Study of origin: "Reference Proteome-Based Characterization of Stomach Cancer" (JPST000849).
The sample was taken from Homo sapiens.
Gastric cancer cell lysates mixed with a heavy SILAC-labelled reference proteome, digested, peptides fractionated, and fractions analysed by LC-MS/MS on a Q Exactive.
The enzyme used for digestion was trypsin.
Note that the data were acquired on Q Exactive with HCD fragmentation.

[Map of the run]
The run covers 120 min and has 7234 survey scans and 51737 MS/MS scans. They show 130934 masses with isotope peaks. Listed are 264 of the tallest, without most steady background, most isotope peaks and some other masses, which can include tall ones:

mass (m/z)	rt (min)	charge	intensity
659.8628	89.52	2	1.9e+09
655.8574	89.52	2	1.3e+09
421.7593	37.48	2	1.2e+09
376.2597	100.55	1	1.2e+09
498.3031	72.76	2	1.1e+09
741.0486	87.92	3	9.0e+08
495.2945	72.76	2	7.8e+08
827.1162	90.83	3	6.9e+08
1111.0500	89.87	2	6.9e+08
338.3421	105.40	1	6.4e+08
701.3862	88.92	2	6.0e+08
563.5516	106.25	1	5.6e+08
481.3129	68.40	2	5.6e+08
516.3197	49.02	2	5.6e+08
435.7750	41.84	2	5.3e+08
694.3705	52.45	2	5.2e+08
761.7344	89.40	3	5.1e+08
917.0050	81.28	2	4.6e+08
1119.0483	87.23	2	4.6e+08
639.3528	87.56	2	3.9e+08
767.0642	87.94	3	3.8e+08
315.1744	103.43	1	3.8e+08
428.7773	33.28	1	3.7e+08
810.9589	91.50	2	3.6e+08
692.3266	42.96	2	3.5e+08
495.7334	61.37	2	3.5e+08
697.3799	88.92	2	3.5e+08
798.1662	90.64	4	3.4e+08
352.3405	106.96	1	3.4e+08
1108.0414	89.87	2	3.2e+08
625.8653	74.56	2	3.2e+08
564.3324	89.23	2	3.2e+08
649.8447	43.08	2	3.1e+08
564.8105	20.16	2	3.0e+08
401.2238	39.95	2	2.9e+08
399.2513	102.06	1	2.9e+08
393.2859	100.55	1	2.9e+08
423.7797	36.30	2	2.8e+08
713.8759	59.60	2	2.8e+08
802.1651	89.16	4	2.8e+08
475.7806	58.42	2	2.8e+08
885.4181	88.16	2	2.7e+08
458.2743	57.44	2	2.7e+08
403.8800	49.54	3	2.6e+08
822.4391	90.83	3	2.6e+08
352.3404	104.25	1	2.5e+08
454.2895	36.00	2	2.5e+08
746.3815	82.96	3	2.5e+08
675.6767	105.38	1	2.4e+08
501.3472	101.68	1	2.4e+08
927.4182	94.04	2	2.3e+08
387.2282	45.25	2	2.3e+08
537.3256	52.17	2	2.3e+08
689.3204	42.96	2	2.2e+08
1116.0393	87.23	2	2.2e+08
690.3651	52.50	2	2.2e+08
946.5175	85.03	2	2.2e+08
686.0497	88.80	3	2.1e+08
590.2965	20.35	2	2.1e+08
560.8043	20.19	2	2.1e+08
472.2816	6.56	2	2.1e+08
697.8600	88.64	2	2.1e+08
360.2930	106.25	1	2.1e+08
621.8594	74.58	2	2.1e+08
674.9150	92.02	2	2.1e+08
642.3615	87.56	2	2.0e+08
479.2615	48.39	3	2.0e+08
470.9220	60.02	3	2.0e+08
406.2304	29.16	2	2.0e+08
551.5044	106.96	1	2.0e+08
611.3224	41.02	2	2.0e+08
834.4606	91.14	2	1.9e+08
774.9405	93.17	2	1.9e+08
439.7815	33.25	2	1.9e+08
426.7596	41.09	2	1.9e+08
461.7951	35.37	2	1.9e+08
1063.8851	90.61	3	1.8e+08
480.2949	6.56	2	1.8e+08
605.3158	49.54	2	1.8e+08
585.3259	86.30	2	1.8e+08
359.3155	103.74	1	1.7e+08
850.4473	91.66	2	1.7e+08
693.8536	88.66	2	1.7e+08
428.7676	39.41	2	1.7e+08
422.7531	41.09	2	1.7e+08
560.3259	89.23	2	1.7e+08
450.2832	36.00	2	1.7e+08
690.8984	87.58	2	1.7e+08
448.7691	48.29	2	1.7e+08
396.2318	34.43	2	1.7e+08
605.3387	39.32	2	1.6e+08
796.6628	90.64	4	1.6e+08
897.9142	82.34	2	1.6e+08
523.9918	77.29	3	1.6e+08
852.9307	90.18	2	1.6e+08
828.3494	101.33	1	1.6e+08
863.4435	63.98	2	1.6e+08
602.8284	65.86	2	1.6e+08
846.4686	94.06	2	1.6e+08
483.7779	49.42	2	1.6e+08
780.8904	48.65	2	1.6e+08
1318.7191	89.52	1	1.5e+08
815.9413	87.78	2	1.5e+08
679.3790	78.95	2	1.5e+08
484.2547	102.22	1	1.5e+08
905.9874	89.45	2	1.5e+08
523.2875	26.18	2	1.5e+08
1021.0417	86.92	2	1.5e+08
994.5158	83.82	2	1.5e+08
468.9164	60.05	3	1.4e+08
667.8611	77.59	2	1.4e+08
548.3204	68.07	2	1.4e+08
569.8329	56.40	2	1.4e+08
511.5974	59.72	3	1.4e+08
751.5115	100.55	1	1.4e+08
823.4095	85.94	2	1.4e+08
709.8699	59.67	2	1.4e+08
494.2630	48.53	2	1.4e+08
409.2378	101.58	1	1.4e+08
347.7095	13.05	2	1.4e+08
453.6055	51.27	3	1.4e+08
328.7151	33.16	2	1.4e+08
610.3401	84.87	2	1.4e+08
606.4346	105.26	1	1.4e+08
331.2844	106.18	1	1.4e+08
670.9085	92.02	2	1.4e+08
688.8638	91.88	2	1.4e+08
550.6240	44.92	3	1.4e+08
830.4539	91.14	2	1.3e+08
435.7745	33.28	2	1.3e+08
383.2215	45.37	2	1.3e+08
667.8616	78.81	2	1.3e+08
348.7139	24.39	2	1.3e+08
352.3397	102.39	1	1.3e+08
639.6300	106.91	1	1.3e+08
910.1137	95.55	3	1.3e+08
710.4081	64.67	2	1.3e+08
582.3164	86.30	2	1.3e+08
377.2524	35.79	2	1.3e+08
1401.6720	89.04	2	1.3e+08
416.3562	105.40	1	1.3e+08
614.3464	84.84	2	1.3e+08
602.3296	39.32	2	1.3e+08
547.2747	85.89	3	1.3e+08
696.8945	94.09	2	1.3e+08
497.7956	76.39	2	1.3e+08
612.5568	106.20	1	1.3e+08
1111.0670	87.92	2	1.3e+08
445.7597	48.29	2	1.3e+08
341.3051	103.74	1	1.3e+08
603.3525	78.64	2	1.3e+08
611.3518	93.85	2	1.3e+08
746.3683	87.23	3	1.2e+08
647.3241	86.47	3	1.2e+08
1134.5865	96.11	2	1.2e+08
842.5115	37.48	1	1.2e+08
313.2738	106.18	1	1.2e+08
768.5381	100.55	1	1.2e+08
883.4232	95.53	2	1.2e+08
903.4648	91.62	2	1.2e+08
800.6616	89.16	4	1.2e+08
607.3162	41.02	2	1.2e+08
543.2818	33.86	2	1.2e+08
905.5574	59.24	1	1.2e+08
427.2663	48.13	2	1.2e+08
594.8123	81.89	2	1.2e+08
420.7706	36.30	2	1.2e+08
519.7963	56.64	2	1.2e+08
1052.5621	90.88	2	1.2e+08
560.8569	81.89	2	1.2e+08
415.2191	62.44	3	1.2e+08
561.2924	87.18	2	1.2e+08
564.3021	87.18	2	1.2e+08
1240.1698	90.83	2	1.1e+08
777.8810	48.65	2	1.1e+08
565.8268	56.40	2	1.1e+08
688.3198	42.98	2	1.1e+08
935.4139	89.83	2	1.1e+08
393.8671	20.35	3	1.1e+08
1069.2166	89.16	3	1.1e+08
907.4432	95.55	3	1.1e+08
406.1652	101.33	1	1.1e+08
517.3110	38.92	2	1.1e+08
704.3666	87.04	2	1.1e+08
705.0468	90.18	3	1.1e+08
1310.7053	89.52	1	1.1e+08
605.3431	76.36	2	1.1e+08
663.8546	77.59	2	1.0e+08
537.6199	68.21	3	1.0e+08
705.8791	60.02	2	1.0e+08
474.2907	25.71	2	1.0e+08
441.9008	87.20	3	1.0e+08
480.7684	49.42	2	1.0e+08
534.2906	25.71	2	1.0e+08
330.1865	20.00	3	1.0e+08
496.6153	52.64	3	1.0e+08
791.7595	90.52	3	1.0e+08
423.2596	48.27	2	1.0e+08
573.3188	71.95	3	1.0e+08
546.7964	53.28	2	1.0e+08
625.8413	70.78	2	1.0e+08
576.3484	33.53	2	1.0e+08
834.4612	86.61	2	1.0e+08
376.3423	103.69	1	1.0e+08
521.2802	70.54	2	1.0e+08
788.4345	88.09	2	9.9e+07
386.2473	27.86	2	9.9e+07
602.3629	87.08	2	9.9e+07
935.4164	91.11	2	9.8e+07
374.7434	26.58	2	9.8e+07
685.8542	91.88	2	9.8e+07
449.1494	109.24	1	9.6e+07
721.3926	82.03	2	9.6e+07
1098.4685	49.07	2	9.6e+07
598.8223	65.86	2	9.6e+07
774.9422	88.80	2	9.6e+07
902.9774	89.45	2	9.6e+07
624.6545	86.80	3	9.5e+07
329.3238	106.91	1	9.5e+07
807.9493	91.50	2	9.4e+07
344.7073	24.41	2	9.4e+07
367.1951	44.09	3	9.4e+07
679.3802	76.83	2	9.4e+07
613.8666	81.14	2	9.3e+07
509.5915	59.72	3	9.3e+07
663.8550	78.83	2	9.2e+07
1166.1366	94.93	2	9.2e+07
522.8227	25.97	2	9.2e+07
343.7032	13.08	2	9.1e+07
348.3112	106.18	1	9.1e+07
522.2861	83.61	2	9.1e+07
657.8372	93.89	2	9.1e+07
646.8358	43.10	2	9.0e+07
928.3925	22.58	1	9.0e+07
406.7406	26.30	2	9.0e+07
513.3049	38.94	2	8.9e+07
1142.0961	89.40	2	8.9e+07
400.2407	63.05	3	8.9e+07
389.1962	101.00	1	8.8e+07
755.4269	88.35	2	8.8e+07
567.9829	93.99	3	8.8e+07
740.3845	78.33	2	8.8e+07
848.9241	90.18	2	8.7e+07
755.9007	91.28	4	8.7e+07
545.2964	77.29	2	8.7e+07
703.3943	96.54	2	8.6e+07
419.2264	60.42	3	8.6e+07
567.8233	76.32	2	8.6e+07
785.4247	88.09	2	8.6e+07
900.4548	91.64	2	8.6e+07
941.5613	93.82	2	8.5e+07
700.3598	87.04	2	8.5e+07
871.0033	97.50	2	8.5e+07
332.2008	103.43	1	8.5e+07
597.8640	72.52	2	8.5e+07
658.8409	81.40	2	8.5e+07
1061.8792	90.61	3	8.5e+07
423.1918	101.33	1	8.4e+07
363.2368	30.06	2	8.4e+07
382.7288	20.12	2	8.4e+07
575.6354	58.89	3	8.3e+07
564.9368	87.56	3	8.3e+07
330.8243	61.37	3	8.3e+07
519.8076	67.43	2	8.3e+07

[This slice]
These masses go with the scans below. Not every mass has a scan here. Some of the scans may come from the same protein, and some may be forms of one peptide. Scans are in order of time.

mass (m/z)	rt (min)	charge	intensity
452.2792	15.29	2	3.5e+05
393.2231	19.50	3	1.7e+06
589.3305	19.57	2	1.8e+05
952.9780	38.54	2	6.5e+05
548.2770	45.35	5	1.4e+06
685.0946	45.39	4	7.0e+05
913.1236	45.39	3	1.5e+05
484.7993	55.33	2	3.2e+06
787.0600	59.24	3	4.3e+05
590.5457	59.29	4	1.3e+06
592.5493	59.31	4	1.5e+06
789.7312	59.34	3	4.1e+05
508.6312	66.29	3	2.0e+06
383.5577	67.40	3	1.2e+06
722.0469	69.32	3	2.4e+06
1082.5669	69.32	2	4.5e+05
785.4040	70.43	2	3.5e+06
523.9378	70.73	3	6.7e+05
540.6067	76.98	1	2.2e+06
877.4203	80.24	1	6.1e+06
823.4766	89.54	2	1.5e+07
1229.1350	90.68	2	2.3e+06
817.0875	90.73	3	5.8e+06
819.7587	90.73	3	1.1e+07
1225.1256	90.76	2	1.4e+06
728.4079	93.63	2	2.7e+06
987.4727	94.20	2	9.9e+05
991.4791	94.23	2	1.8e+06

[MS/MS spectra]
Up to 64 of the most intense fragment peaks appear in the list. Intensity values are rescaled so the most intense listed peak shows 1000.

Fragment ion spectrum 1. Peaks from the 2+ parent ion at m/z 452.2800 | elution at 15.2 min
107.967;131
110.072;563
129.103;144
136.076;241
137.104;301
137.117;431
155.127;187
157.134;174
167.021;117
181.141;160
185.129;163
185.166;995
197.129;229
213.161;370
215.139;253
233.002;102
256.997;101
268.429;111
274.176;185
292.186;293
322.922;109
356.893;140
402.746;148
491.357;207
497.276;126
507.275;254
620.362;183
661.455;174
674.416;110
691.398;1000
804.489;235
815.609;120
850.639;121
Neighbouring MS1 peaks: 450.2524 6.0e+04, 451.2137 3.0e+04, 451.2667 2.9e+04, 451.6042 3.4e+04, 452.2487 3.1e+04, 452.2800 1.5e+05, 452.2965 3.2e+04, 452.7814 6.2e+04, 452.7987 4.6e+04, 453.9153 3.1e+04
ID: VLALSQHK[Label:13C(6)15N(2)]
Chance of being right: 0.99
Ions assigned: 691.398 [y6]; 185.166 [a2]; 110.072 [imm(H)]; 137.117 [y1-H2O]; 213.161 [b2]; 292.186 [y2]; 507.275 [y4]; 804.489 [y7]; 155.127 [y1]; 274.176 [y2-H2O]; 620.362 [y5]; 157.134 [int(LA-CO)]; 185.129 [int(LA)]; 402.746 [y7++]

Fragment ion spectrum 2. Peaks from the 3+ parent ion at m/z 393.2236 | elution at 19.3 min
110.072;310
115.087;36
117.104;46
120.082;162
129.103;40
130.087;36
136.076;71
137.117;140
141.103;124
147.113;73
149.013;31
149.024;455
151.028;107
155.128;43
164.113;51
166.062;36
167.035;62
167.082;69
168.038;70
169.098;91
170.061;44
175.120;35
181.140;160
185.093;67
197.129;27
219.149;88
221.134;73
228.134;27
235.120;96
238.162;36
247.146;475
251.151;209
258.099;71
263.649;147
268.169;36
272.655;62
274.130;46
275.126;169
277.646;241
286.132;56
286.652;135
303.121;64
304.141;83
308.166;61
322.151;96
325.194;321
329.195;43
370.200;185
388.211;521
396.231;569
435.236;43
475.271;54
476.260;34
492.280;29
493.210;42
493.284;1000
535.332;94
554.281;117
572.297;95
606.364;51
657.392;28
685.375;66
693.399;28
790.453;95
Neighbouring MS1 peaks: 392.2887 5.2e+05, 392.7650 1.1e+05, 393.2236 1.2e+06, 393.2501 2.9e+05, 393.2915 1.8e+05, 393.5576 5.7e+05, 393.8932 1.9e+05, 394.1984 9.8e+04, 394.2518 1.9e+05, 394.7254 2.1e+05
ID: IHHPSLPASGR[Label:13C(6)]
Chance of being right: 0.99
Ions assigned: 493.284 [y5]; 396.231 [y4]; 388.211 [b3]; 247.146 [y5++]; 325.194 [y3]; 110.072 [imm(H)]; 277.646 [b5-H2O++]; 251.151 [b2]; 370.200 [b3-H2O]; 275.126 [int(HH)]; 181.140 [y1]; 286.652 [b5++]; 141.103 [int(PA-CO)]; 554.281 [b5-H2O]; 322.151 [int(HPS)]; 235.120 [int(HP)]; 572.297 [b5]; 790.453 [y8]; 169.098 [int(PA)]; 304.141 [int(HPS-H2O)]; 221.134 [y2-NH3]; 167.082 [int(PS-H2O)]; 185.093 [int(PS)]; 685.375 [b6]; 308.166 [y3-NH3]; 475.271 [y5-H2O]; 164.113 [y1-NH3]; 606.364 [y6]; 435.236 [int(HPSL)]; 238.162 [y2]; 476.260 [y5-NH3]; 693.399 [y7]

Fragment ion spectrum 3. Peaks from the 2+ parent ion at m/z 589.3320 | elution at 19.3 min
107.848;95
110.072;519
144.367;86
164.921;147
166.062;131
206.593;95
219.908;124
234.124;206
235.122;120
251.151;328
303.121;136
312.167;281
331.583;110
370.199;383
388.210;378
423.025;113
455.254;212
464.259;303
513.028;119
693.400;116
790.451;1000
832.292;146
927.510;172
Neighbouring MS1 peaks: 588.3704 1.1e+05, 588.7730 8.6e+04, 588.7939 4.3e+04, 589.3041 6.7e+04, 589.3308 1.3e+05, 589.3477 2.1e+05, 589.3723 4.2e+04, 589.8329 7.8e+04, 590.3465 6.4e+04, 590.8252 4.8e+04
Same neutral mass as scan 2, in a different charge state and at about the same time. Recurring here: that scan's b2, b3, y7 and y8.
ID: IHHPSLPASGR[Label:13C(6)]
Chance of being right: 0.80
Ions assigned: 790.451 [y8]; 110.072 [imm(H)]; 370.199 [b3-H2O]; 388.210 [b3]; 251.151 [b2]; 464.259 [y9++]; 455.254 [y9-H2O++]; 927.510 [y9]; 693.400 [y7]

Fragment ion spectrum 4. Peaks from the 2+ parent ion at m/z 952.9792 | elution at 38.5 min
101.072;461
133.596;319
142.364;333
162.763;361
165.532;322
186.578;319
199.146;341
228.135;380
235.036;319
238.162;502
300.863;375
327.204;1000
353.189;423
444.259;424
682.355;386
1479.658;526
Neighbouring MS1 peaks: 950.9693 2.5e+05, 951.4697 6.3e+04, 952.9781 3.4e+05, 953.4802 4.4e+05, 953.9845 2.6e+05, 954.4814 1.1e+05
ID: VVQVSAGDSHTAALTDDGR[Label:13C(6)]
Chance of being right: 0.80
Ions assigned: 327.204 [b3]; 1479.658 [y15]; 238.162 [y2]; 101.072 [imm(Q)]; 353.189 [y3]; 682.355 [y6]; 228.135 [int(VQ)]; 199.146 [b2]

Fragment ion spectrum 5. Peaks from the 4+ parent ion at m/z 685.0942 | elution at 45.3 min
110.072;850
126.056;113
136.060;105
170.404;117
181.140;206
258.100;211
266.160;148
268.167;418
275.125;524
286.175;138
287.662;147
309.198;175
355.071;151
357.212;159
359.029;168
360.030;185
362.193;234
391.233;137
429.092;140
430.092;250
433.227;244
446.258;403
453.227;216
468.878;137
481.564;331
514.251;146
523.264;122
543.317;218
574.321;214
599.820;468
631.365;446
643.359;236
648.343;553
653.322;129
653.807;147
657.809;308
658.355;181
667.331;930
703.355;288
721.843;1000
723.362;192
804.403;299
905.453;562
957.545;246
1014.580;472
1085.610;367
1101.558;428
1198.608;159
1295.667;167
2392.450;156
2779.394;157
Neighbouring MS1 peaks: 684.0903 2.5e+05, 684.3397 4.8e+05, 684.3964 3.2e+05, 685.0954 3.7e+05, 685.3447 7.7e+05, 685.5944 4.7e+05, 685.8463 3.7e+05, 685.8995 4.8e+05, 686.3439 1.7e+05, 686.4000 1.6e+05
ID: HHSDGSVSLSGHLQPPPVTTEQHGAR[Label:13C(6)]
Chance of being right: 0.90
Ions assigned: 721.843 [b14++]; 110.072 [imm(H)]; 905.453 [y8]; 648.343 [y12++]; 275.125 [b2]; 599.820 [y11++]; 1101.558 [y10]; 446.258 [y4]; 481.564 [b14+++]; 657.809 [b13++]; 804.403 [y7]; 703.355 [y6]; 453.227 [y8++]; 574.321 [y5]; 181.140 [y1]; 309.198 [y3]; 1295.667 [y12]; 1198.608 [y11]; 287.662 [y5++]; 391.233 [int(PPPV)]

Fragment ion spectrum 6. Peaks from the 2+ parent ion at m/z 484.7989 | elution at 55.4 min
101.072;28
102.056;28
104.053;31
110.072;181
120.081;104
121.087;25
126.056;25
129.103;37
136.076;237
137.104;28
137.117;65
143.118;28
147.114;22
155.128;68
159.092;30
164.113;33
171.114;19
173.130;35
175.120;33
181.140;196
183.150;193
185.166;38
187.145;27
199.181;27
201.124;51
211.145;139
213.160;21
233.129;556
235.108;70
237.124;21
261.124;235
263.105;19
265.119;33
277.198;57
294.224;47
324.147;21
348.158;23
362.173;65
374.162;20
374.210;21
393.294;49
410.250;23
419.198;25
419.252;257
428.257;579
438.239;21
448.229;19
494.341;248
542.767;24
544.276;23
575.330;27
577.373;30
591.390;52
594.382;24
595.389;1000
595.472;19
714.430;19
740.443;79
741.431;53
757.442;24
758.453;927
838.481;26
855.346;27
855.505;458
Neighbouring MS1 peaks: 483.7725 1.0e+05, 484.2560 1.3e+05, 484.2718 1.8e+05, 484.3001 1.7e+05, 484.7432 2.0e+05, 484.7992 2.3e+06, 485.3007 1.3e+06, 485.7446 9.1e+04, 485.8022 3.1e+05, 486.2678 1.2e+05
ID: IPYTTVLR[Label:13C(6)]
Chance of being right: 0.99
Ions assigned: 595.389 [y5]; 758.453 [y6]; 428.257 [y7++]; 233.129 [int(PY-CO)]; 855.505 [y7]; 419.252 [y7-H2O++]; 494.341 [y4]; 136.076 [imm(Y)]; 261.124 [int(PY)]; 181.140 [y1]; 183.150 [a2]; 211.145 [b2]; 740.443 [y6-H2O]; 362.173 [int(PYT)]; 277.198 [y2-NH3]; 741.431 [y6-NH3]; 201.124 [int(TV)]; 393.294 [y3]; 294.224 [y2]; 185.166 [int(VL-CO)]; 173.130 [int(TV-CO)]; 164.113 [y1-NH3]; 265.119 [int(YT)]; 577.373 [y5-H2O]; 838.481 [y7-NH3]; 237.124 [int(YT-CO)]; 374.210 [b3]; 213.160 [int(VL)]

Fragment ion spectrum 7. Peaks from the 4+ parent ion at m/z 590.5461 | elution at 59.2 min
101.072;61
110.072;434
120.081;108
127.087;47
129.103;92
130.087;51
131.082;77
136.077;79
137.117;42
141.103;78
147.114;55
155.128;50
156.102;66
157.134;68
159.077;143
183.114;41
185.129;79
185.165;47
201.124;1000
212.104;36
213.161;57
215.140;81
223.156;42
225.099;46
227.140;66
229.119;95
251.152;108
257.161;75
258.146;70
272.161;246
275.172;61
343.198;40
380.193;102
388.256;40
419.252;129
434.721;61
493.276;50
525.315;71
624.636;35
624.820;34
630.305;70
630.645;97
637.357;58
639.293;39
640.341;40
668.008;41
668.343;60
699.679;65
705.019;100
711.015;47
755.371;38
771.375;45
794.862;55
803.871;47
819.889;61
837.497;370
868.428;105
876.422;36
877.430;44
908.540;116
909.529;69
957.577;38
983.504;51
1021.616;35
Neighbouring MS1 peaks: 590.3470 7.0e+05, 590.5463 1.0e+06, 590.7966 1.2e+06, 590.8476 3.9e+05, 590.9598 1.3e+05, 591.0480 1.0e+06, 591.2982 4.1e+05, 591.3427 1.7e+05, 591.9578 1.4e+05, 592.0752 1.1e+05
ID: DIELHLESSSHQETLDHIQK
Chance of being right: 0.99
Ions assigned: 201.124 [a2]; 110.072 [imm(H)]; 251.152 [int(LH)]; 380.193 [int(ELH)]; 229.119 [b2]; 129.103 [y1-H2O]; 215.140 [int(TL)]; 257.161 [y2-H2O]; 525.315 [y4]; 630.305 [y16+++]; 258.146 [y2-NH3]; 101.072 [imm(Q)]; 819.889 [y14++]; 275.172 [y2]; 668.343 [y11++]; 794.862 [b14-H2O++]; 147.114 [y1]; 983.504 [y8]; 130.087 [y1-NH3]; 493.276 [int(IELH)]; 711.015 [y18+++]; 803.871 [b14++]; 225.099 [int(SH)]; 223.156 [int(LH-CO)]; 668.008 [y17+++]; 640.341 [y5]; 388.256 [y3]; 755.371 [y13++]; 876.422 [y15++]; 624.820 [y10++]

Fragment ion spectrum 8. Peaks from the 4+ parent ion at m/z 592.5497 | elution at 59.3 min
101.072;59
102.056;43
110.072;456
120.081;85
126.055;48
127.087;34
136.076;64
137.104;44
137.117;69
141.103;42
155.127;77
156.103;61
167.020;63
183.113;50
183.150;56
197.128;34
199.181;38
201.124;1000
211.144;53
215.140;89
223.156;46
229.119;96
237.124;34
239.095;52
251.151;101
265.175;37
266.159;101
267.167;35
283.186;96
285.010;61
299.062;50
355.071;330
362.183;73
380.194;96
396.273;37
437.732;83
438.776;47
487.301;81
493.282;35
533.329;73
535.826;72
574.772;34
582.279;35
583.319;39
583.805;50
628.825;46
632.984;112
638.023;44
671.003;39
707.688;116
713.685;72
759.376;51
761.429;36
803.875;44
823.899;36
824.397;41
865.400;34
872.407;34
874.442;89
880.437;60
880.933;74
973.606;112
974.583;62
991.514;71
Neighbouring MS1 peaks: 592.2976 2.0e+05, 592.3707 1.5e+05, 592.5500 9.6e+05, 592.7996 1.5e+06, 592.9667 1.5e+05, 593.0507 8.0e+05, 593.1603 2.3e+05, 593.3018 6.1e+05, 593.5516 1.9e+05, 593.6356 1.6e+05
Relative to scan 7, this peptide measures about 8.01 Da heavier. Shared peaks include scan 7's b2 and b14++. Moved by the same mass: scan 7's y1 to 155.127, y2 to 283.186, y3 to 396.273, y4 to 533.329, y8 to 991.514.
ID: DIELHLESSSHQETLDHIQK[Label:13C(6)15N(2)]
Chance of being right: 0.99
Ions assigned: 201.124 [a2]; 110.072 [imm(H)]; 632.984 [y16+++]; 251.151 [int(LH)]; 266.159 [y2-NH3]; 380.194 [int(ELH)]; 229.119 [b2]; 283.186 [y2]; 215.140 [int(TL)]; 155.127 [y1]; 880.933 [y15++ M+1]; 533.329 [y4]; 362.183 [int(ELH-H2O)]; 713.685 [y18+++]; 991.514 [y8]; 137.117 [y1-H2O]; 880.437 [y15++]; 101.072 [imm(Q)]; 759.376 [y13++]; 628.825 [y10++]; 223.156 [int(LH-CO)]; 803.875 [b14++]; 102.056 [imm(E)]; 824.397 [y14++ M+1]; 265.175 [y2-H2O]; 396.273 [y3]; 823.899 [y14++]; 761.429 [y6]; 267.167 [y4++]; 197.128 [int(TL-H2O)]

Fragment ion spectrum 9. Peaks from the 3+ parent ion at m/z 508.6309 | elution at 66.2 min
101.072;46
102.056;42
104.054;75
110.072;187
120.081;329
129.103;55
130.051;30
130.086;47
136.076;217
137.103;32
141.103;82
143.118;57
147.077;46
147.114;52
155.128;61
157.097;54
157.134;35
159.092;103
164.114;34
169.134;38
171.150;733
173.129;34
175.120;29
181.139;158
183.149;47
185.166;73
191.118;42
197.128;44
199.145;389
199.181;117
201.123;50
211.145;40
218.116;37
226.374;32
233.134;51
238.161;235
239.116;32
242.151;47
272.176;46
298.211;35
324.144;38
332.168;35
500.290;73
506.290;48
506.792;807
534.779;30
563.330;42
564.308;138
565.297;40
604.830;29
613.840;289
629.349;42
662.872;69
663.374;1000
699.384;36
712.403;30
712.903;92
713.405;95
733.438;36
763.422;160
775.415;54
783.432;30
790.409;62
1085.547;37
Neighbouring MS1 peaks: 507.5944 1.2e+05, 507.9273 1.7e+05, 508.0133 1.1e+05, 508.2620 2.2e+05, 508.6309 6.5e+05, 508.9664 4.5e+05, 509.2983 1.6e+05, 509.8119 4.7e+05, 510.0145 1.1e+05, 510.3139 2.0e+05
ID: VVVVDSR[Label:13C(6)]PWLEGR[Label:13C(6)]
Chance of being right: 0.99
Ions assigned: 663.374 [y11++]; 506.792 [y8++]; 171.150 [a2]; 199.145 [b2]; 613.840 [y10++]; 238.161 [y2]; 763.422 [y6]; 181.139 [y1]; 564.308 [y9++]; 159.092 [imm(W)]; 713.405 [y12++ M+1]; 712.903 [y12++]; 102.056 [imm(E)]; 298.211 [b3]; 164.114 [y1-NH3]; 604.830 [y10-H2O++]

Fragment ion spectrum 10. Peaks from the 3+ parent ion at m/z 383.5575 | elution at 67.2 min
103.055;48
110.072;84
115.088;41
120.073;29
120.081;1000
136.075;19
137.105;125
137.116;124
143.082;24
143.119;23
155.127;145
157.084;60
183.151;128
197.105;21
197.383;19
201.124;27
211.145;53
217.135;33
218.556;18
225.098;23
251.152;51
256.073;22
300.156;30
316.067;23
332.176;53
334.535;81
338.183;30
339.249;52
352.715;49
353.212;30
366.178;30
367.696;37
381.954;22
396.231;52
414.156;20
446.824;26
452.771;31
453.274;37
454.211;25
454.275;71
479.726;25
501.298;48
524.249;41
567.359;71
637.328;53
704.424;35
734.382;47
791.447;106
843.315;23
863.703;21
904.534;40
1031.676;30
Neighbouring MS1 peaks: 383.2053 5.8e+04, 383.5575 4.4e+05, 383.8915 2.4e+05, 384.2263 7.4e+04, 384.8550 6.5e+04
ID: FPLSHLDALK[Label:13C(6)15N(2)]
Chance of being right: 0.99
Ions assigned: 120.081 [imm(F)]; 155.127 [y1]; 183.151 [int(PL-CO)]; 137.116 [y1-H2O]; 791.447 [y7]; 110.072 [imm(H)]; 334.535 [y9+++]; 454.275 [y4]; 567.359 [y5]; 211.145 [int(PL)]; 396.231 [y7++]; 339.249 [y3]; 251.152 [int(HL)]; 352.715 [y6++]; 501.298 [y9++]; 904.534 [y8]; 704.424 [y6]; 217.135 [a2]; 452.771 [y8++]; 366.178 [int(HLD)]; 338.183 [int(LSH)]; 300.156 [int(LDA)]; 201.124 [int(LS)]; 225.098 [int(SH)]; 197.105 [int(SH-CO)]

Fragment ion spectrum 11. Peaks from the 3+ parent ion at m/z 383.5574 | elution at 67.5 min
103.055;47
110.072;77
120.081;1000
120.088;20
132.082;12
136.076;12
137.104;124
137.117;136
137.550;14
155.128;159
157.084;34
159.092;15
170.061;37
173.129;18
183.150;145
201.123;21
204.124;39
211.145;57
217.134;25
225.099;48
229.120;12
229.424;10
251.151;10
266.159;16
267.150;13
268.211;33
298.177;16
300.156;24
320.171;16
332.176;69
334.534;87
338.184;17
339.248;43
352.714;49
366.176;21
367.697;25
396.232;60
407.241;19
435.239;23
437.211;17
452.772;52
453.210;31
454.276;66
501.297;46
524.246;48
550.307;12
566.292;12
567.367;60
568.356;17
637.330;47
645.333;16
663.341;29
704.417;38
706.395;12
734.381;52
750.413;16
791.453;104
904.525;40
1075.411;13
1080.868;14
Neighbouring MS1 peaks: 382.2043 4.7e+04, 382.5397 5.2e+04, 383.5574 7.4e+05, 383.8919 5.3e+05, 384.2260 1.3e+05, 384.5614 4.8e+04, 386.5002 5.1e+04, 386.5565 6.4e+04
The same precursor as scan 10 and at about the same time. Shared peaks include that scan's y6, y6++, y7, y7++, y8, y8++, y9++ and y9+++.
ID: FPLSHLDALK[Label:13C(6)15N(2)]
Chance of being right: 0.99
Ions assigned: 120.081 [imm(F)]; 155.128 [y1]; 183.150 [int(PL-CO)]; 137.117 [y1-H2O]; 791.453 [y7]; 334.534 [y9+++]; 110.072 [imm(H)]; 454.276 [y4]; 396.232 [y7++]; 567.367 [y5]; 211.145 [int(PL)]; 452.772 [y8++]; 352.714 [y6++]; 225.099 [int(SH)]; 501.297 [y9++]; 339.248 [y3]; 904.525 [y8]; 704.417 [y6]; 268.211 [y2]; 453.210 [int(SHLD)]; 217.134 [a2]; 300.156 [int(LDA)]; 435.239 [int(PLSH)]; 366.176 [int(HLD)]; 201.123 [int(LS)]; 173.129 [int(LS-CO)]; 338.184 [int(LSH)]; 320.171 [int(LSH-H2O)]; 298.177 [int(PLS)]; 229.120 [int(LD)]; 251.151 [int(HL)]

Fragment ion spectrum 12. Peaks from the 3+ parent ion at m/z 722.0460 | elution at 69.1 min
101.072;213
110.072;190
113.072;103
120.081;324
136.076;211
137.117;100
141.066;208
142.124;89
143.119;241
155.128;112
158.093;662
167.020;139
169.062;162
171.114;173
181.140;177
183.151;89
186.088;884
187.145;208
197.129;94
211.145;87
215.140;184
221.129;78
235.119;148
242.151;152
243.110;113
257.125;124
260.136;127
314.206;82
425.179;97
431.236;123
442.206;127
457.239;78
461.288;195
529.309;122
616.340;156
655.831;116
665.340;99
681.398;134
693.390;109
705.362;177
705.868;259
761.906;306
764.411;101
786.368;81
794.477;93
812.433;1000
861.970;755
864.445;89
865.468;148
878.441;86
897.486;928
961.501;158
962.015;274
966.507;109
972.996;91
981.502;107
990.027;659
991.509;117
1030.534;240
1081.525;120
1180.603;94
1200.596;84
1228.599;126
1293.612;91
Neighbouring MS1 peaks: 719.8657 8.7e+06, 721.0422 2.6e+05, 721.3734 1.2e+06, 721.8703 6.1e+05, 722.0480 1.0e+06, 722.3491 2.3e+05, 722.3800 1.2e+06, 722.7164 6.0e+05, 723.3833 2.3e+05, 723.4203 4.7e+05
ID: NAGQAVTIVAQYR[Label:13C(6)]PEEYSR[Label:13C(6)]
Chance of being right: 0.99
Ions assigned: 812.433 [y13++]; 897.486 [y15++]; 186.088 [b2]; 861.970 [y14++]; 158.093 [a2]; 990.027 [y17++]; 761.906 [y12++]; 705.868 [y11++ M+1]; 143.119 [int(AV-CO)]; 101.072 [imm(Q)]; 136.076 [imm(Y)]; 187.145 [int(TI-CO)]; 215.140 [int(TI)]; 181.140 [y1]; 705.362 [y11++]; 171.114 [int(AV)]; 169.062 [b2-NH3]; 442.206 [b5]; 257.125 [int(AGQ)]; 431.236 [y3]; 655.831 [y10++]; 243.110 [b3]; 425.179 [b5-NH3]; 197.129 [int(TI-H2O)]; 314.206 [int(VTI)]; 786.368 [y6]

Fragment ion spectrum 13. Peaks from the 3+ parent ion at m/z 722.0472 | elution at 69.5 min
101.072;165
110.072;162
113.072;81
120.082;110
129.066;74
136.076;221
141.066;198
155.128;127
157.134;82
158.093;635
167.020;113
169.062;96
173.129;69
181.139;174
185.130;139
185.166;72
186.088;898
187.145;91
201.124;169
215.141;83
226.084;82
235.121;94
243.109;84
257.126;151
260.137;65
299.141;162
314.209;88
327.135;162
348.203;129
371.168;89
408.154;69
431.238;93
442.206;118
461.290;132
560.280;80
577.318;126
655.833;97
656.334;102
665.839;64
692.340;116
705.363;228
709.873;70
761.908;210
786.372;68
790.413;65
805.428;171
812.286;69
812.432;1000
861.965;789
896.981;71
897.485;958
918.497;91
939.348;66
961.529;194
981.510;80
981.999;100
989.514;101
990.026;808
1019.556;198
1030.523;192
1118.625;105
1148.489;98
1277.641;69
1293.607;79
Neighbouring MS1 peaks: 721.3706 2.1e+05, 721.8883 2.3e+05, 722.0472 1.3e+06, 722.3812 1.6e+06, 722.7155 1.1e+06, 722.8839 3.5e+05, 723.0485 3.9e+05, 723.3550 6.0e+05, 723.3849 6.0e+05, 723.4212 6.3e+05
Same precursor as scan 12 and at about the same time. The peaks in common include that scan's y6, y10++, y11++, y12++, y13++, y14++, y15++ and y17++.
ID: NAGQAVTIVAQYR[Label:13C(6)]PEEYSR[Label:13C(6)]
Chance of being right: 0.99
Ions assigned: 812.432 [y13++]; 897.485 [y15++]; 186.088 [b2]; 990.026 [y17++]; 861.965 [y14++]; 158.093 [a2]; 705.363 [y11++]; 136.076 [imm(Y)]; 761.908 [y12++]; 181.139 [y1]; 201.124 [int(VT)]; 101.072 [imm(Q)]; 257.126 [int(AGQ)]; 442.206 [b5]; 656.334 [y10++ M+1]; 655.833 [y10++]; 169.062 [b2-NH3]; 431.238 [y3]; 187.145 [int(TI-CO)]; 371.168 [b4]; 314.209 [int(VTI)]; 243.109 [b3]; 215.141 [int(TI)]; 226.084 [b3-NH3]; 560.280 [y4]; 981.510 [y17-NH3++]; 129.066 [int(AG)]; 173.129 [int(VT-CO)]; 786.372 [y6]

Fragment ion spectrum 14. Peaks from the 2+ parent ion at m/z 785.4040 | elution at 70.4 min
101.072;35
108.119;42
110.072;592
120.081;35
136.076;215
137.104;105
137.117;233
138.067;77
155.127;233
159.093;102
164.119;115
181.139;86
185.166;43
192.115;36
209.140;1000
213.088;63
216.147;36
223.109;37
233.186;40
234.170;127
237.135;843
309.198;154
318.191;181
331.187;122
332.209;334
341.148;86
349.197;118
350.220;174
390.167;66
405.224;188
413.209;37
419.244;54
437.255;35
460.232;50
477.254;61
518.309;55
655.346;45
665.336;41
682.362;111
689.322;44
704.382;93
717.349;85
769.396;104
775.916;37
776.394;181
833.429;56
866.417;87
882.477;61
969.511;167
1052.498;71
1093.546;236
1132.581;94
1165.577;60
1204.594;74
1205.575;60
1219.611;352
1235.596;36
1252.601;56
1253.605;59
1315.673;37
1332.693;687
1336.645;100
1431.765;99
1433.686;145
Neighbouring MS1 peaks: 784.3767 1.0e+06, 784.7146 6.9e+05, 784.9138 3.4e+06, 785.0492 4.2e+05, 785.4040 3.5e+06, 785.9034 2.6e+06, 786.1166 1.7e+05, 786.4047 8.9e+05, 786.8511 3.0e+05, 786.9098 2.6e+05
ID: K[Label:13C(6)15N(2)]PDQPYEWLSYK[Label:13C(6)15N(2)]
Chance of being right: 0.99
Ions assigned: 1093.546 [y8]; 155.127 [y1]; 137.117 [y1-H2O]; 136.076 [imm(Y)]; 405.224 [y3]; 776.394 [p-H2O++]; 318.191 [y2]; 1433.686 [y11]; 234.170 [b2]; 331.187 [b3-H2O]; 349.197 [b3]; 159.093 [imm(W)]; 1336.645 [y10]; 704.382 [y5]; 866.417 [b7]; 341.148 [int(PDQ)]; 717.349 [y11++]; 1204.594 [y9-NH3]; 1052.498 [b8]; 390.167 [int(PYE)]; 477.254 [b4]; 1165.577 [b9]; 1253.605 [b10 M+1]; 1252.601 [b10]; 833.429 [y6]; 518.309 [y4]; 460.232 [b4-NH3]; 1235.596 [b10-NH3]; 101.072 [imm(Q)]

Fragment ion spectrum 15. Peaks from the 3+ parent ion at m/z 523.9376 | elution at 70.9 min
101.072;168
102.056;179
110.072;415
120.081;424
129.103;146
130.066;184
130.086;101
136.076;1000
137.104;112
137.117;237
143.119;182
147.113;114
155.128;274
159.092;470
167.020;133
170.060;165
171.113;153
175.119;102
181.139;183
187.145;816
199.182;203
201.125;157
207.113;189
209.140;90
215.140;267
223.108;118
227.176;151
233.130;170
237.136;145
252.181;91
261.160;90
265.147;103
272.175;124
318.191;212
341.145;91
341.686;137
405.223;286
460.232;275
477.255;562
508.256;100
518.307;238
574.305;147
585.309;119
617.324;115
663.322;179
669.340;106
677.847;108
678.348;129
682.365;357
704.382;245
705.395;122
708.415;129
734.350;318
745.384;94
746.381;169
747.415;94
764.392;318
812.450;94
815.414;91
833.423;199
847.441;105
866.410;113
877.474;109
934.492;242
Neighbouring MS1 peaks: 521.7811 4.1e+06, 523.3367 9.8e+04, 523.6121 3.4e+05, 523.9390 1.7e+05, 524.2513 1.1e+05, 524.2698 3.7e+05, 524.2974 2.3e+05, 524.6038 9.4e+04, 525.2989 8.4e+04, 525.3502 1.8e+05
Same neutral mass as scan 14, at another charge and at about the same time. Shared peaks include that scan's b4, b7, y1, y2, y3, y4, y5 and y6.
ID: K[Label:13C(6)15N(2)]PDQPYEWLSYK[Label:13C(6)15N(2)]
Chance of being right: 0.99
Ions assigned: 136.076 [imm(Y)]; 477.255 [b4]; 159.092 [imm(W)]; 405.223 [y3]; 460.232 [b4-NH3]; 155.128 [y1]; 704.382 [y5]; 518.307 [y4]; 137.117 [y1-H2O]; 318.191 [y2]; 833.423 [y6]; 102.056 [imm(E)]; 101.072 [imm(Q)]; 574.305 [b5]; 866.410 [b7]; 815.414 [y6-H2O]; 341.145 [int(PDQ)]

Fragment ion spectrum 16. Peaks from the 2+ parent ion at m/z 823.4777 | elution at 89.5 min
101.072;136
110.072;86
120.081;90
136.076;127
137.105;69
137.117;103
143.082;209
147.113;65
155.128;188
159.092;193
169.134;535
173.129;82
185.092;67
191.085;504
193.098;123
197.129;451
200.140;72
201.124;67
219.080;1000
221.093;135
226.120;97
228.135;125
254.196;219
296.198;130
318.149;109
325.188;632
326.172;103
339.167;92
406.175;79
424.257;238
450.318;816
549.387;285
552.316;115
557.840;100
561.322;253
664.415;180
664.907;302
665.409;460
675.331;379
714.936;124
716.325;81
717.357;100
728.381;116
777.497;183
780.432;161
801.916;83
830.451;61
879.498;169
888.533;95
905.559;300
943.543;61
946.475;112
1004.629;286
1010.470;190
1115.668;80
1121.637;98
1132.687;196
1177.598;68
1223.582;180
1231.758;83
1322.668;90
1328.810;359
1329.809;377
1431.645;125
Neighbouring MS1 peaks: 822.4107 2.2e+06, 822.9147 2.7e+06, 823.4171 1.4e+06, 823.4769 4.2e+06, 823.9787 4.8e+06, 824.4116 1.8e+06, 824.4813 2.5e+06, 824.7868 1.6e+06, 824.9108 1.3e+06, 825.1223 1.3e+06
ID: SMVPVQVQLDVPVVK[Label:13C(6)15N(2)]
Chance of being right: 0.99
Ions assigned: 219.080 [b2]; 450.318 [y4]; 325.188 [int(PVQ)]; 169.134 [int(VP-CO)]; 191.085 [a2]; 665.409 [y12++ M+1]; 197.129 [int(VP)]; 1329.809 [y12 M+1]; 1328.810 [y12]; 664.907 [y12++]; 905.559 [y8]; 1004.629 [y9]; 549.387 [y5]; 424.257 [int(VPVQ)]; 254.196 [y2]; 1132.687 [y10]; 155.128 [y1]; 777.497 [y7]; 664.415 [y6]; 101.072 [imm(Q)]; 296.198 [int(VPV)]; 228.135 [int(VQ)]; 552.316 [int(PVQVQ)]; 318.149 [b3]; 137.117 [y1-H2O]; 557.840 [y10-H2O++]; 888.533 [y8-NH3]; 1231.758 [y11]; 1115.668 [y10-NH3]; 200.140 [int(VQ-CO)]

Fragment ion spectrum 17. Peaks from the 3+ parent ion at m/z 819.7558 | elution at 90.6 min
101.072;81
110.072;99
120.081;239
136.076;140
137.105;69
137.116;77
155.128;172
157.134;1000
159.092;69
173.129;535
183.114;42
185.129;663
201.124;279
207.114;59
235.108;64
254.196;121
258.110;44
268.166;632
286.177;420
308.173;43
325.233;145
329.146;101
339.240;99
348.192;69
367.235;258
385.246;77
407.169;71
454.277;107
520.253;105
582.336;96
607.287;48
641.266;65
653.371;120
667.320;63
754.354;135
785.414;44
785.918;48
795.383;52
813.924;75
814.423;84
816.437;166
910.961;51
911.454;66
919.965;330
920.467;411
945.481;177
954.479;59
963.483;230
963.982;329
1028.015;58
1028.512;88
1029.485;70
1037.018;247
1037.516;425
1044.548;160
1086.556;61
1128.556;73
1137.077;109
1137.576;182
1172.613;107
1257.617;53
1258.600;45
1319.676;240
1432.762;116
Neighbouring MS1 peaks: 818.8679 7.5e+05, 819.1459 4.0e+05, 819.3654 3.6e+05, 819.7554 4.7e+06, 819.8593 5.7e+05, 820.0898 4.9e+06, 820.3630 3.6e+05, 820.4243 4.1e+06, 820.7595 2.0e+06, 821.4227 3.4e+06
ID: AITVFSPDGHLFQVEYAQEAVK[Label:13C(6)15N(2)]
Chance of being right: 0.99
Ions assigned: 157.134 [a2]; 185.129 [b2]; 268.166 [b3-H2O]; 173.129 [int(TV-CO)]; 1037.516 [y18++ M+1]; 286.177 [b3]; 920.467 [y16++ M+1]; 919.965 [y16++]; 963.982 [y17++ M+1]; 201.124 [int(TV)]; 367.235 [b4-H2O]; 1037.018 [y18++]; 1319.676 [y11]; 120.081 [imm(F)]; 963.483 [y17++]; 1137.576 [y20++ M+1]; 945.481 [y8]; 155.128 [y1]; 816.437 [y7]; 1044.548 [y9]; 325.233 [y3]; 136.076 [imm(Y)]; 254.196 [y2]; 653.371 [y6]; 1432.762 [y12]; 1137.077 [y20++]; 454.277 [y4]; 1172.613 [y10]; 520.253 [int(PDGHL)]; 329.146 [int(AQE)]; 110.072 [imm(H)]; 582.336 [y5]; 1028.512 [y18-H2O++ M+1]; 814.423 [y14++ M+1]; 101.072 [imm(Q)]; 137.116 [y1-H2O]; 385.246 [b4]; 813.924 [y14++]; 1128.556 [y20-NH3++]; 407.169 [int(PDGH)]; 348.192 [int(TVF)]; 911.454 [y16-NH3++]; 235.108 [int(FS)]; 667.320 [int(PDGHLF)]; 1086.556 [y19++]; 207.114 [int(FS-CO)]; 954.479 [y17-H2O++]; 1028.015 [y18-H2O++]; 910.961 [y16-H2O++]; 785.918 [y13++ M+1]; 785.414 [y13++]; 258.110 [int(QE)]; 308.173 [int(GHL)]; 183.114 [int(TV-H2O)]

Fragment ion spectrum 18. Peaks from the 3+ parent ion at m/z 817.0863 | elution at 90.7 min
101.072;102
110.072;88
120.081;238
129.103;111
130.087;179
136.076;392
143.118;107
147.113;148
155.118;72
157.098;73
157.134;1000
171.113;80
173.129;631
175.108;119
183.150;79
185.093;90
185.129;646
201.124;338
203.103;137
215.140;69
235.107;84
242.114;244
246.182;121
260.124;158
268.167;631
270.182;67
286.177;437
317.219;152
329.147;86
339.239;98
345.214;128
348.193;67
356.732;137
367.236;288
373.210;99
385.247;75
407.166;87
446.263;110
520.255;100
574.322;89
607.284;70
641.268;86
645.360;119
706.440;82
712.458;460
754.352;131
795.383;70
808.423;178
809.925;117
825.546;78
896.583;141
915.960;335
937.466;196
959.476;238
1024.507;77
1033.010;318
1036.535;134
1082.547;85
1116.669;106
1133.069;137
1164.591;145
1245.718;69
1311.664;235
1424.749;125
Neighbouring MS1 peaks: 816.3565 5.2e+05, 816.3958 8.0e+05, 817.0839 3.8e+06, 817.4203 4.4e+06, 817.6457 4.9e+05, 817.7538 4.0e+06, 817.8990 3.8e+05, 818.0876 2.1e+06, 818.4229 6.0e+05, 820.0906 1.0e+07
Compared with scan 17, this peptide measures about 8.01 Da lighter. Recurring here: that scan's b2, b3 and b4. Shifted by that mass: that scan's y2 to 246.182, y3 to 317.219, y4 to 446.263, y5 to 574.322, y6 to 645.360.
ID: AITVFSPDGHLFQVEYAQEAVK
Chance of being right: 0.99
Ions assigned: 157.134 [a2]; 185.129 [b2]; 173.129 [int(TV-CO)]; 268.167 [b3-H2O]; 286.177 [b3]; 136.076 [imm(Y)]; 201.124 [int(TV)]; 915.960 [y16++]; 1033.010 [y18++]; 367.236 [b4-H2O]; 120.081 [imm(F)]; 959.476 [y17++]; 1311.664 [y11]; 937.466 [y8]; 130.087 [y1-NH3]; 808.423 [y7]; 317.219 [y3]; 147.113 [y1]; 1164.591 [y10]; 1133.069 [y20++]; 1036.535 [y9]; 1424.749 [y12]; 246.182 [y2]; 645.360 [y6]; 809.925 [y14++]; 129.103 [y1-H2O]; 446.263 [y4]; 143.118 [int(AV-CO)]; 101.072 [imm(Q)]; 520.255 [int(PDGHL)]; 185.093 [int(SP)]; 574.322 [y5]; 110.072 [imm(H)]; 407.166 [int(PDGH)]; 329.147 [int(AQE)]; 1082.547 [y19++]; 235.107 [int(FS)]; 171.113 [int(AV)]; 385.247 [b4]; 157.098 [int(SP-CO)]; 215.140 [int(IT)]; 348.193 [int(TVF)]

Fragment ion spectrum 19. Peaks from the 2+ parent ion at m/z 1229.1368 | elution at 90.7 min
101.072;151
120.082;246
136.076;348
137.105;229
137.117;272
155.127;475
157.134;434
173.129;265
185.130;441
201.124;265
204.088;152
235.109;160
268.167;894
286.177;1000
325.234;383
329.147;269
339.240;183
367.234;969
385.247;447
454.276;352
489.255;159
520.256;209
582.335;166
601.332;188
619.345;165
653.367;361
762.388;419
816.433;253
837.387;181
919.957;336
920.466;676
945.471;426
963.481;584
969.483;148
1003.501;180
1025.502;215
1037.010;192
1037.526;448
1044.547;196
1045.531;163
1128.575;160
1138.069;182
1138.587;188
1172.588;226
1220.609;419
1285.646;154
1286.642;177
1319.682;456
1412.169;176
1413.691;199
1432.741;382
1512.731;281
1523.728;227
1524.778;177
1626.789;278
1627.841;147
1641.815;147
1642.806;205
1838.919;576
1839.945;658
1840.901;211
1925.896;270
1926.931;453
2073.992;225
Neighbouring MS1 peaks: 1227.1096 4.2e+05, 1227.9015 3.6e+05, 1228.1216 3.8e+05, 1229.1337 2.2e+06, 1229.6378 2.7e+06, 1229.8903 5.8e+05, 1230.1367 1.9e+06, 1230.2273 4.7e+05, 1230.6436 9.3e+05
Same neutral mass as scan 17, in a different charge state and at about the same time. Shared peaks include that scan's y8, y9, y10, y11, y12, y16++, y17++ and y18++.
ID: AITVFSPDGHLFQVEYAQEAVK[Label:13C(6)15N(2)]
Chance of being right: 0.99
Ions assigned: 286.177 [b3]; 367.234 [b4-H2O]; 268.167 [b3-H2O]; 920.466 [y16++ M+1]; 963.481 [y17++]; 1838.919 [y16]; 155.127 [y1]; 1319.682 [y11]; 385.247 [b4]; 185.130 [b2]; 157.134 [a2]; 945.471 [y8]; 1220.609 [p-NH3++]; 325.234 [y3]; 1432.741 [y12]; 653.367 [y6]; 454.276 [y4]; 136.076 [imm(Y)]; 919.957 [y16++]; 137.117 [y1-H2O]; 329.147 [int(AQE)]; 201.124 [int(TV)]; 173.129 [int(TV-CO)]; 816.433 [y7]; 120.082 [imm(F)]; 1172.588 [y10]; 1025.502 [b10]; 1642.806 [b15 M+1]; 1413.691 [b13]; 1044.547 [y9]; 1037.010 [y18++]; 601.332 [b6-H2O]; 1138.587 [b11]; 1286.642 [b12 M+1]; 582.335 [y5]; 619.345 [b6]; 1128.575 [y20-NH3++]; 235.109 [int(FS)]; 1285.646 [b12]; 101.072 [imm(Q)]; 1641.815 [b15]

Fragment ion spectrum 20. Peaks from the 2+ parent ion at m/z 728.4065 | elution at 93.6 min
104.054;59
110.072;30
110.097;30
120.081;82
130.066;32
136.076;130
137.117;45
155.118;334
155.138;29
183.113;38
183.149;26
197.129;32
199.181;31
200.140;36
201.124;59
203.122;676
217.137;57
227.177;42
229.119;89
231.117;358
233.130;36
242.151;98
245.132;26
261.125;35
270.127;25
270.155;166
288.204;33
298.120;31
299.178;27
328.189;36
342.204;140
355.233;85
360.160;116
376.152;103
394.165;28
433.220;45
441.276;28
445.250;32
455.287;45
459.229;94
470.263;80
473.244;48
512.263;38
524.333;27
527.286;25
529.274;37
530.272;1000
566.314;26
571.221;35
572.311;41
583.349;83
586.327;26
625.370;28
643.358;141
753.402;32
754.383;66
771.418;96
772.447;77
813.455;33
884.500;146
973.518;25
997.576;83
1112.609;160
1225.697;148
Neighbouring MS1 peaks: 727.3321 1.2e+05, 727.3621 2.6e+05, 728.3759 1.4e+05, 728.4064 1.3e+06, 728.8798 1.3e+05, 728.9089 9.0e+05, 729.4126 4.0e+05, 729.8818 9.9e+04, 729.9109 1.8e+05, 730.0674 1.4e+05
ID: VMLDLLQIPYDK[Label:13C(6)15N(2)]
Chance of being right: 0.99
Ions assigned: 530.272 [y4]; 203.122 [a2]; 231.117 [b2]; 270.155 [y2]; 1112.609 [y9]; 1225.697 [y10]; 884.500 [y7]; 643.358 [y5]; 342.204 [int(LDL)]; 136.076 [imm(Y)]; 360.160 [int(MLD)]; 376.152 [int(PYD)]; 242.151 [int(LQ)]; 771.418 [y6]; 459.229 [b4]; 229.119 [int(LD)]; 355.233 [int(LLQ)]; 997.576 [y8]; 470.263 [int(DLLQ)]; 754.383 [y6-NH3]; 201.124 [int(LD-CO)]; 104.054 [imm(M)]; 217.137 [int(ML-CO)]; 473.244 [int(MLDL)]; 137.117 [y1-H2O]; 455.287 [int(LDLL)]; 433.220 [y3]; 227.177 [int(LL)]; 572.311 [b5]; 512.263 [y4-H2O]; 233.130 [int(PY-CO)]; 261.125 [int(PY)]; 813.455 [b7]; 753.402 [y6-H2O]; 199.181 [int(LL-CO)]; 245.132 [int(ML)]

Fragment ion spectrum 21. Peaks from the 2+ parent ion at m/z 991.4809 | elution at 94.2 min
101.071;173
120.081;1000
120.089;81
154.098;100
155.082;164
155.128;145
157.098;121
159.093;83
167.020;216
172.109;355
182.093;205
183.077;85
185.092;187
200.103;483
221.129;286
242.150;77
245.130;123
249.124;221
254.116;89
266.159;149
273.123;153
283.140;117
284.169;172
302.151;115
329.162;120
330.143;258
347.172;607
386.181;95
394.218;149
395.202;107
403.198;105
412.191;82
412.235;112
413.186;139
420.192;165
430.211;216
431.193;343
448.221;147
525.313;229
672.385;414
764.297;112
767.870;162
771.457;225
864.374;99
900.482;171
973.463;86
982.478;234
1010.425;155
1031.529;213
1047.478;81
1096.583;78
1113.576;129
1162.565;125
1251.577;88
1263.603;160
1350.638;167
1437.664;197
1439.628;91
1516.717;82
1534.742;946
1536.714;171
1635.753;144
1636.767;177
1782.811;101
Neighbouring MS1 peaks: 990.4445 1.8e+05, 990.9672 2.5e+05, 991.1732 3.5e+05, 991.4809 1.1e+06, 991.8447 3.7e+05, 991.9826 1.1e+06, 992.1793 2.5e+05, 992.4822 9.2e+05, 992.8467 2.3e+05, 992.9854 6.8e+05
ID: QAFTPSSTMMEVFLQEK[Label:13C(6)15N(2)]
Chance of being right: 0.99
Ions assigned: 120.081 [imm(F)]; 1534.742 [y13]; 347.172 [b3]; 200.103 [b2]; 672.385 [y5]; 172.109 [a2]; 431.193 [b4-NH3]; 221.129 [int(FT-CO)]; 330.143 [b3-NH3]; 982.478 [p-H2O++]; 525.313 [y4]; 771.457 [y6]; 249.124 [int(FT)]; 430.211 [b4-H2O]; 1031.529 [y8]; 182.093 [b2-H2O]; 1437.664 [y12]; 185.092 [int(PS)]; 1636.767 [y14 M+1]; 101.071 [a1]; 284.169 [y2]; 900.482 [y7]; 1350.638 [y11]; 767.870 [y13++]; 1263.603 [y10]; 266.159 [y2-H2O]; 394.218 [y3-H2O]; 448.221 [b4]; 155.128 [y1]; 1635.753 [y14]; 1162.565 [y9]; 157.098 [int(PS-CO)]; 329.162 [b3-H2O]; 412.235 [y3]; 395.202 [y3-NH3]; 1439.628 [b13-H2O]; 183.077 [b2-NH3]; 1516.717 [y13-H2O]; 242.150 [int(LQ)]

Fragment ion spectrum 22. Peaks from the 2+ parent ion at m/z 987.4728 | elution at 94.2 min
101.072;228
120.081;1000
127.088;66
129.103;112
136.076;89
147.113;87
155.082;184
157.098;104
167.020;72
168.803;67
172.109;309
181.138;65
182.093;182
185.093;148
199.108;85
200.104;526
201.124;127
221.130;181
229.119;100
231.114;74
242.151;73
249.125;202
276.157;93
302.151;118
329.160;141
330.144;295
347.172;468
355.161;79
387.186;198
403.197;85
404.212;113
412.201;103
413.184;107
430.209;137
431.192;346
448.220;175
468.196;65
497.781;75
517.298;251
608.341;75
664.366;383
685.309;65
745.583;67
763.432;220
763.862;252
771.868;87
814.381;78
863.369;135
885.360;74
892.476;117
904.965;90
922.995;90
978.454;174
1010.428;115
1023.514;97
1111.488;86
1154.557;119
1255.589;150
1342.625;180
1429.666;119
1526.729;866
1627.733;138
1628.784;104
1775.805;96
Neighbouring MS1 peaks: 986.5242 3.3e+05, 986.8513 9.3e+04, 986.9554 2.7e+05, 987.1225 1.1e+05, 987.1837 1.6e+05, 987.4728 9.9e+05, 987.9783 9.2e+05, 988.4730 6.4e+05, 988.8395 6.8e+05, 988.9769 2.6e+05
Compared with scan 21, the neutral mass is about 8.02 Da lighter. Shared peaks include scan 21's b2, b3 and b4. Shifted by that mass: that scan's y1 to 147.113, y2 to 276.157, y3 to 404.212, y4 to 517.298, y5 to 664.366.
ID: QAFTPSSTMMEVFLQEK
Chance of being right: 0.99
Ions assigned: 120.081 [imm(F)]; 1526.729 [y13]; 200.104 [b2]; 347.172 [b3]; 664.366 [y5]; 431.192 [b4-NH3]; 172.109 [a2]; 330.144 [b3-NH3]; 763.862 [y13++]; 517.298 [y4]; 101.072 [a1]; 763.432 [y6]; 249.125 [int(FT)]; 387.186 [y3-NH3]; 182.093 [b2-H2O]; 221.130 [int(FT-CO)]; 1342.625 [y11]; 448.220 [b4]; 978.454 [p-H2O++]; 1255.589 [y10]; 185.093 [int(PS)]; 329.160 [b3-H2O]; 430.209 [b4-H2O]; 201.124 [int(EV-CO)]; 1154.557 [y9]; 1429.666 [y12]; 892.476 [y7]; 404.212 [y3]; 129.103 [y1-H2O]; 157.098 [int(PS-CO)]; 229.119 [int(EV)]; 1023.514 [y8]; 276.157 [y2]; 147.113 [y1]; 199.108 [int(TP)]; 814.381 [y14++]; 231.114 [int(FT-H2O)]; 242.151 [int(LQ)]

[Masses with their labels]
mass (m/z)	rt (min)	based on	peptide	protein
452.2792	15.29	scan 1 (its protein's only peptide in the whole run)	VLALSQHK[Label:13C(6)15N(2)]	PUM2 (rests on one peptide)
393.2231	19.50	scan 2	IHHPSLPASGR[Label:13C(6)]	TAPBP
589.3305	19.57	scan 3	IHHPSLPASGR[Label:13C(6)] (uncertain)	TAPBP, if the peptide is right
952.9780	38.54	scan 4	VVQVSAGDSHTAALTDDGR[Label:13C(6)] (uncertain)	RCC1, if the peptide is right
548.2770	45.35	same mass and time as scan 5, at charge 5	HHSDGSVSLSGHLQPPPVTTEQHGAR[Label:13C(6)]	TAPBP
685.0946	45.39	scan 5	HHSDGSVSLSGHLQPPPVTTEQHGAR[Label:13C(6)]	TAPBP
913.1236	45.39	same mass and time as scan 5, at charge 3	HHSDGSVSLSGHLQPPPVTTEQHGAR[Label:13C(6)]	TAPBP
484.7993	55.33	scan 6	IPYTTVLR[Label:13C(6)]	SSRP1
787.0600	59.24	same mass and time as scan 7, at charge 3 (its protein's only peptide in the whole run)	DIELHLESSSHQETLDHIQK	ZNF326 (rests on one peptide)
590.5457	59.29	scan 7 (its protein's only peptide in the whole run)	DIELHLESSSHQETLDHIQK	ZNF326 (rests on one peptide)
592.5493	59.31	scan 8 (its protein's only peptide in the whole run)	DIELHLESSSHQETLDHIQK[Label:13C(6)15N(2)]	ZNF326 (rests on one peptide)
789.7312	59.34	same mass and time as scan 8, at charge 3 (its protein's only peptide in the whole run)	DIELHLESSSHQETLDHIQK[Label:13C(6)15N(2)]	ZNF326 (rests on one peptide)
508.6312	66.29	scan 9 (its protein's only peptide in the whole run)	VVVVDSR[Label:13C(6)]PWLEGR[Label:13C(6)]	EIF2B4 (rests on one peptide)
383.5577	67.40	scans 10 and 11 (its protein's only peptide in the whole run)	FPLSHLDALK[Label:13C(6)15N(2)]	RIOX2 (rests on one peptide)
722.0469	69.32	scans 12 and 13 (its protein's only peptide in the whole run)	NAGQAVTIVAQYR[Label:13C(6)]PEEYSR[Label:13C(6)]	DLG1 (rests on one peptide)
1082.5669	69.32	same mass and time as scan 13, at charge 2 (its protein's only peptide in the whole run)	NAGQAVTIVAQYR[Label:13C(6)]PEEYSR[Label:13C(6)]	DLG1 (rests on one peptide)
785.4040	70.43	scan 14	K[Label:13C(6)15N(2)]PDQPYEWLSYK[Label:13C(6)15N(2)]	ACSL1
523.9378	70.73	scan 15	K[Label:13C(6)15N(2)]PDQPYEWLSYK[Label:13C(6)15N(2)]	ACSL1
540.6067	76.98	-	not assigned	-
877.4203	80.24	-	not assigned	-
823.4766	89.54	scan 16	SMVPVQVQLDVPVVK[Label:13C(6)15N(2)]	RCC1
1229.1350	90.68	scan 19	AITVFSPDGHLFQVEYAQEAVK[Label:13C(6)15N(2)]	PSMA8 (or a close relative)
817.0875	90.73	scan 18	AITVFSPDGHLFQVEYAQEAVK	PSMA8 (or a close relative)
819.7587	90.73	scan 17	AITVFSPDGHLFQVEYAQEAVK[Label:13C(6)15N(2)]	PSMA8 (or a close relative)
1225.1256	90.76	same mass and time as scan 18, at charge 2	AITVFSPDGHLFQVEYAQEAVK	PSMA8 (or a close relative)
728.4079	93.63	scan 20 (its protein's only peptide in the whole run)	VMLDLLQIPYDK[Label:13C(6)15N(2)]	ITPR3 (rests on one peptide)
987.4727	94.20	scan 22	QAFTPSSTMMEVFLQEK	UBAP2L
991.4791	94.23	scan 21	QAFTPSSTMMEVFLQEK[Label:13C(6)15N(2)]	UBAP2L

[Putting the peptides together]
- Scans 2 and 5: 2 peptides of Tapasin (TAPBP, O15533). These scans cover residues 354-379 and 384-394 of its 448 residues. Scan 3 may belong here too.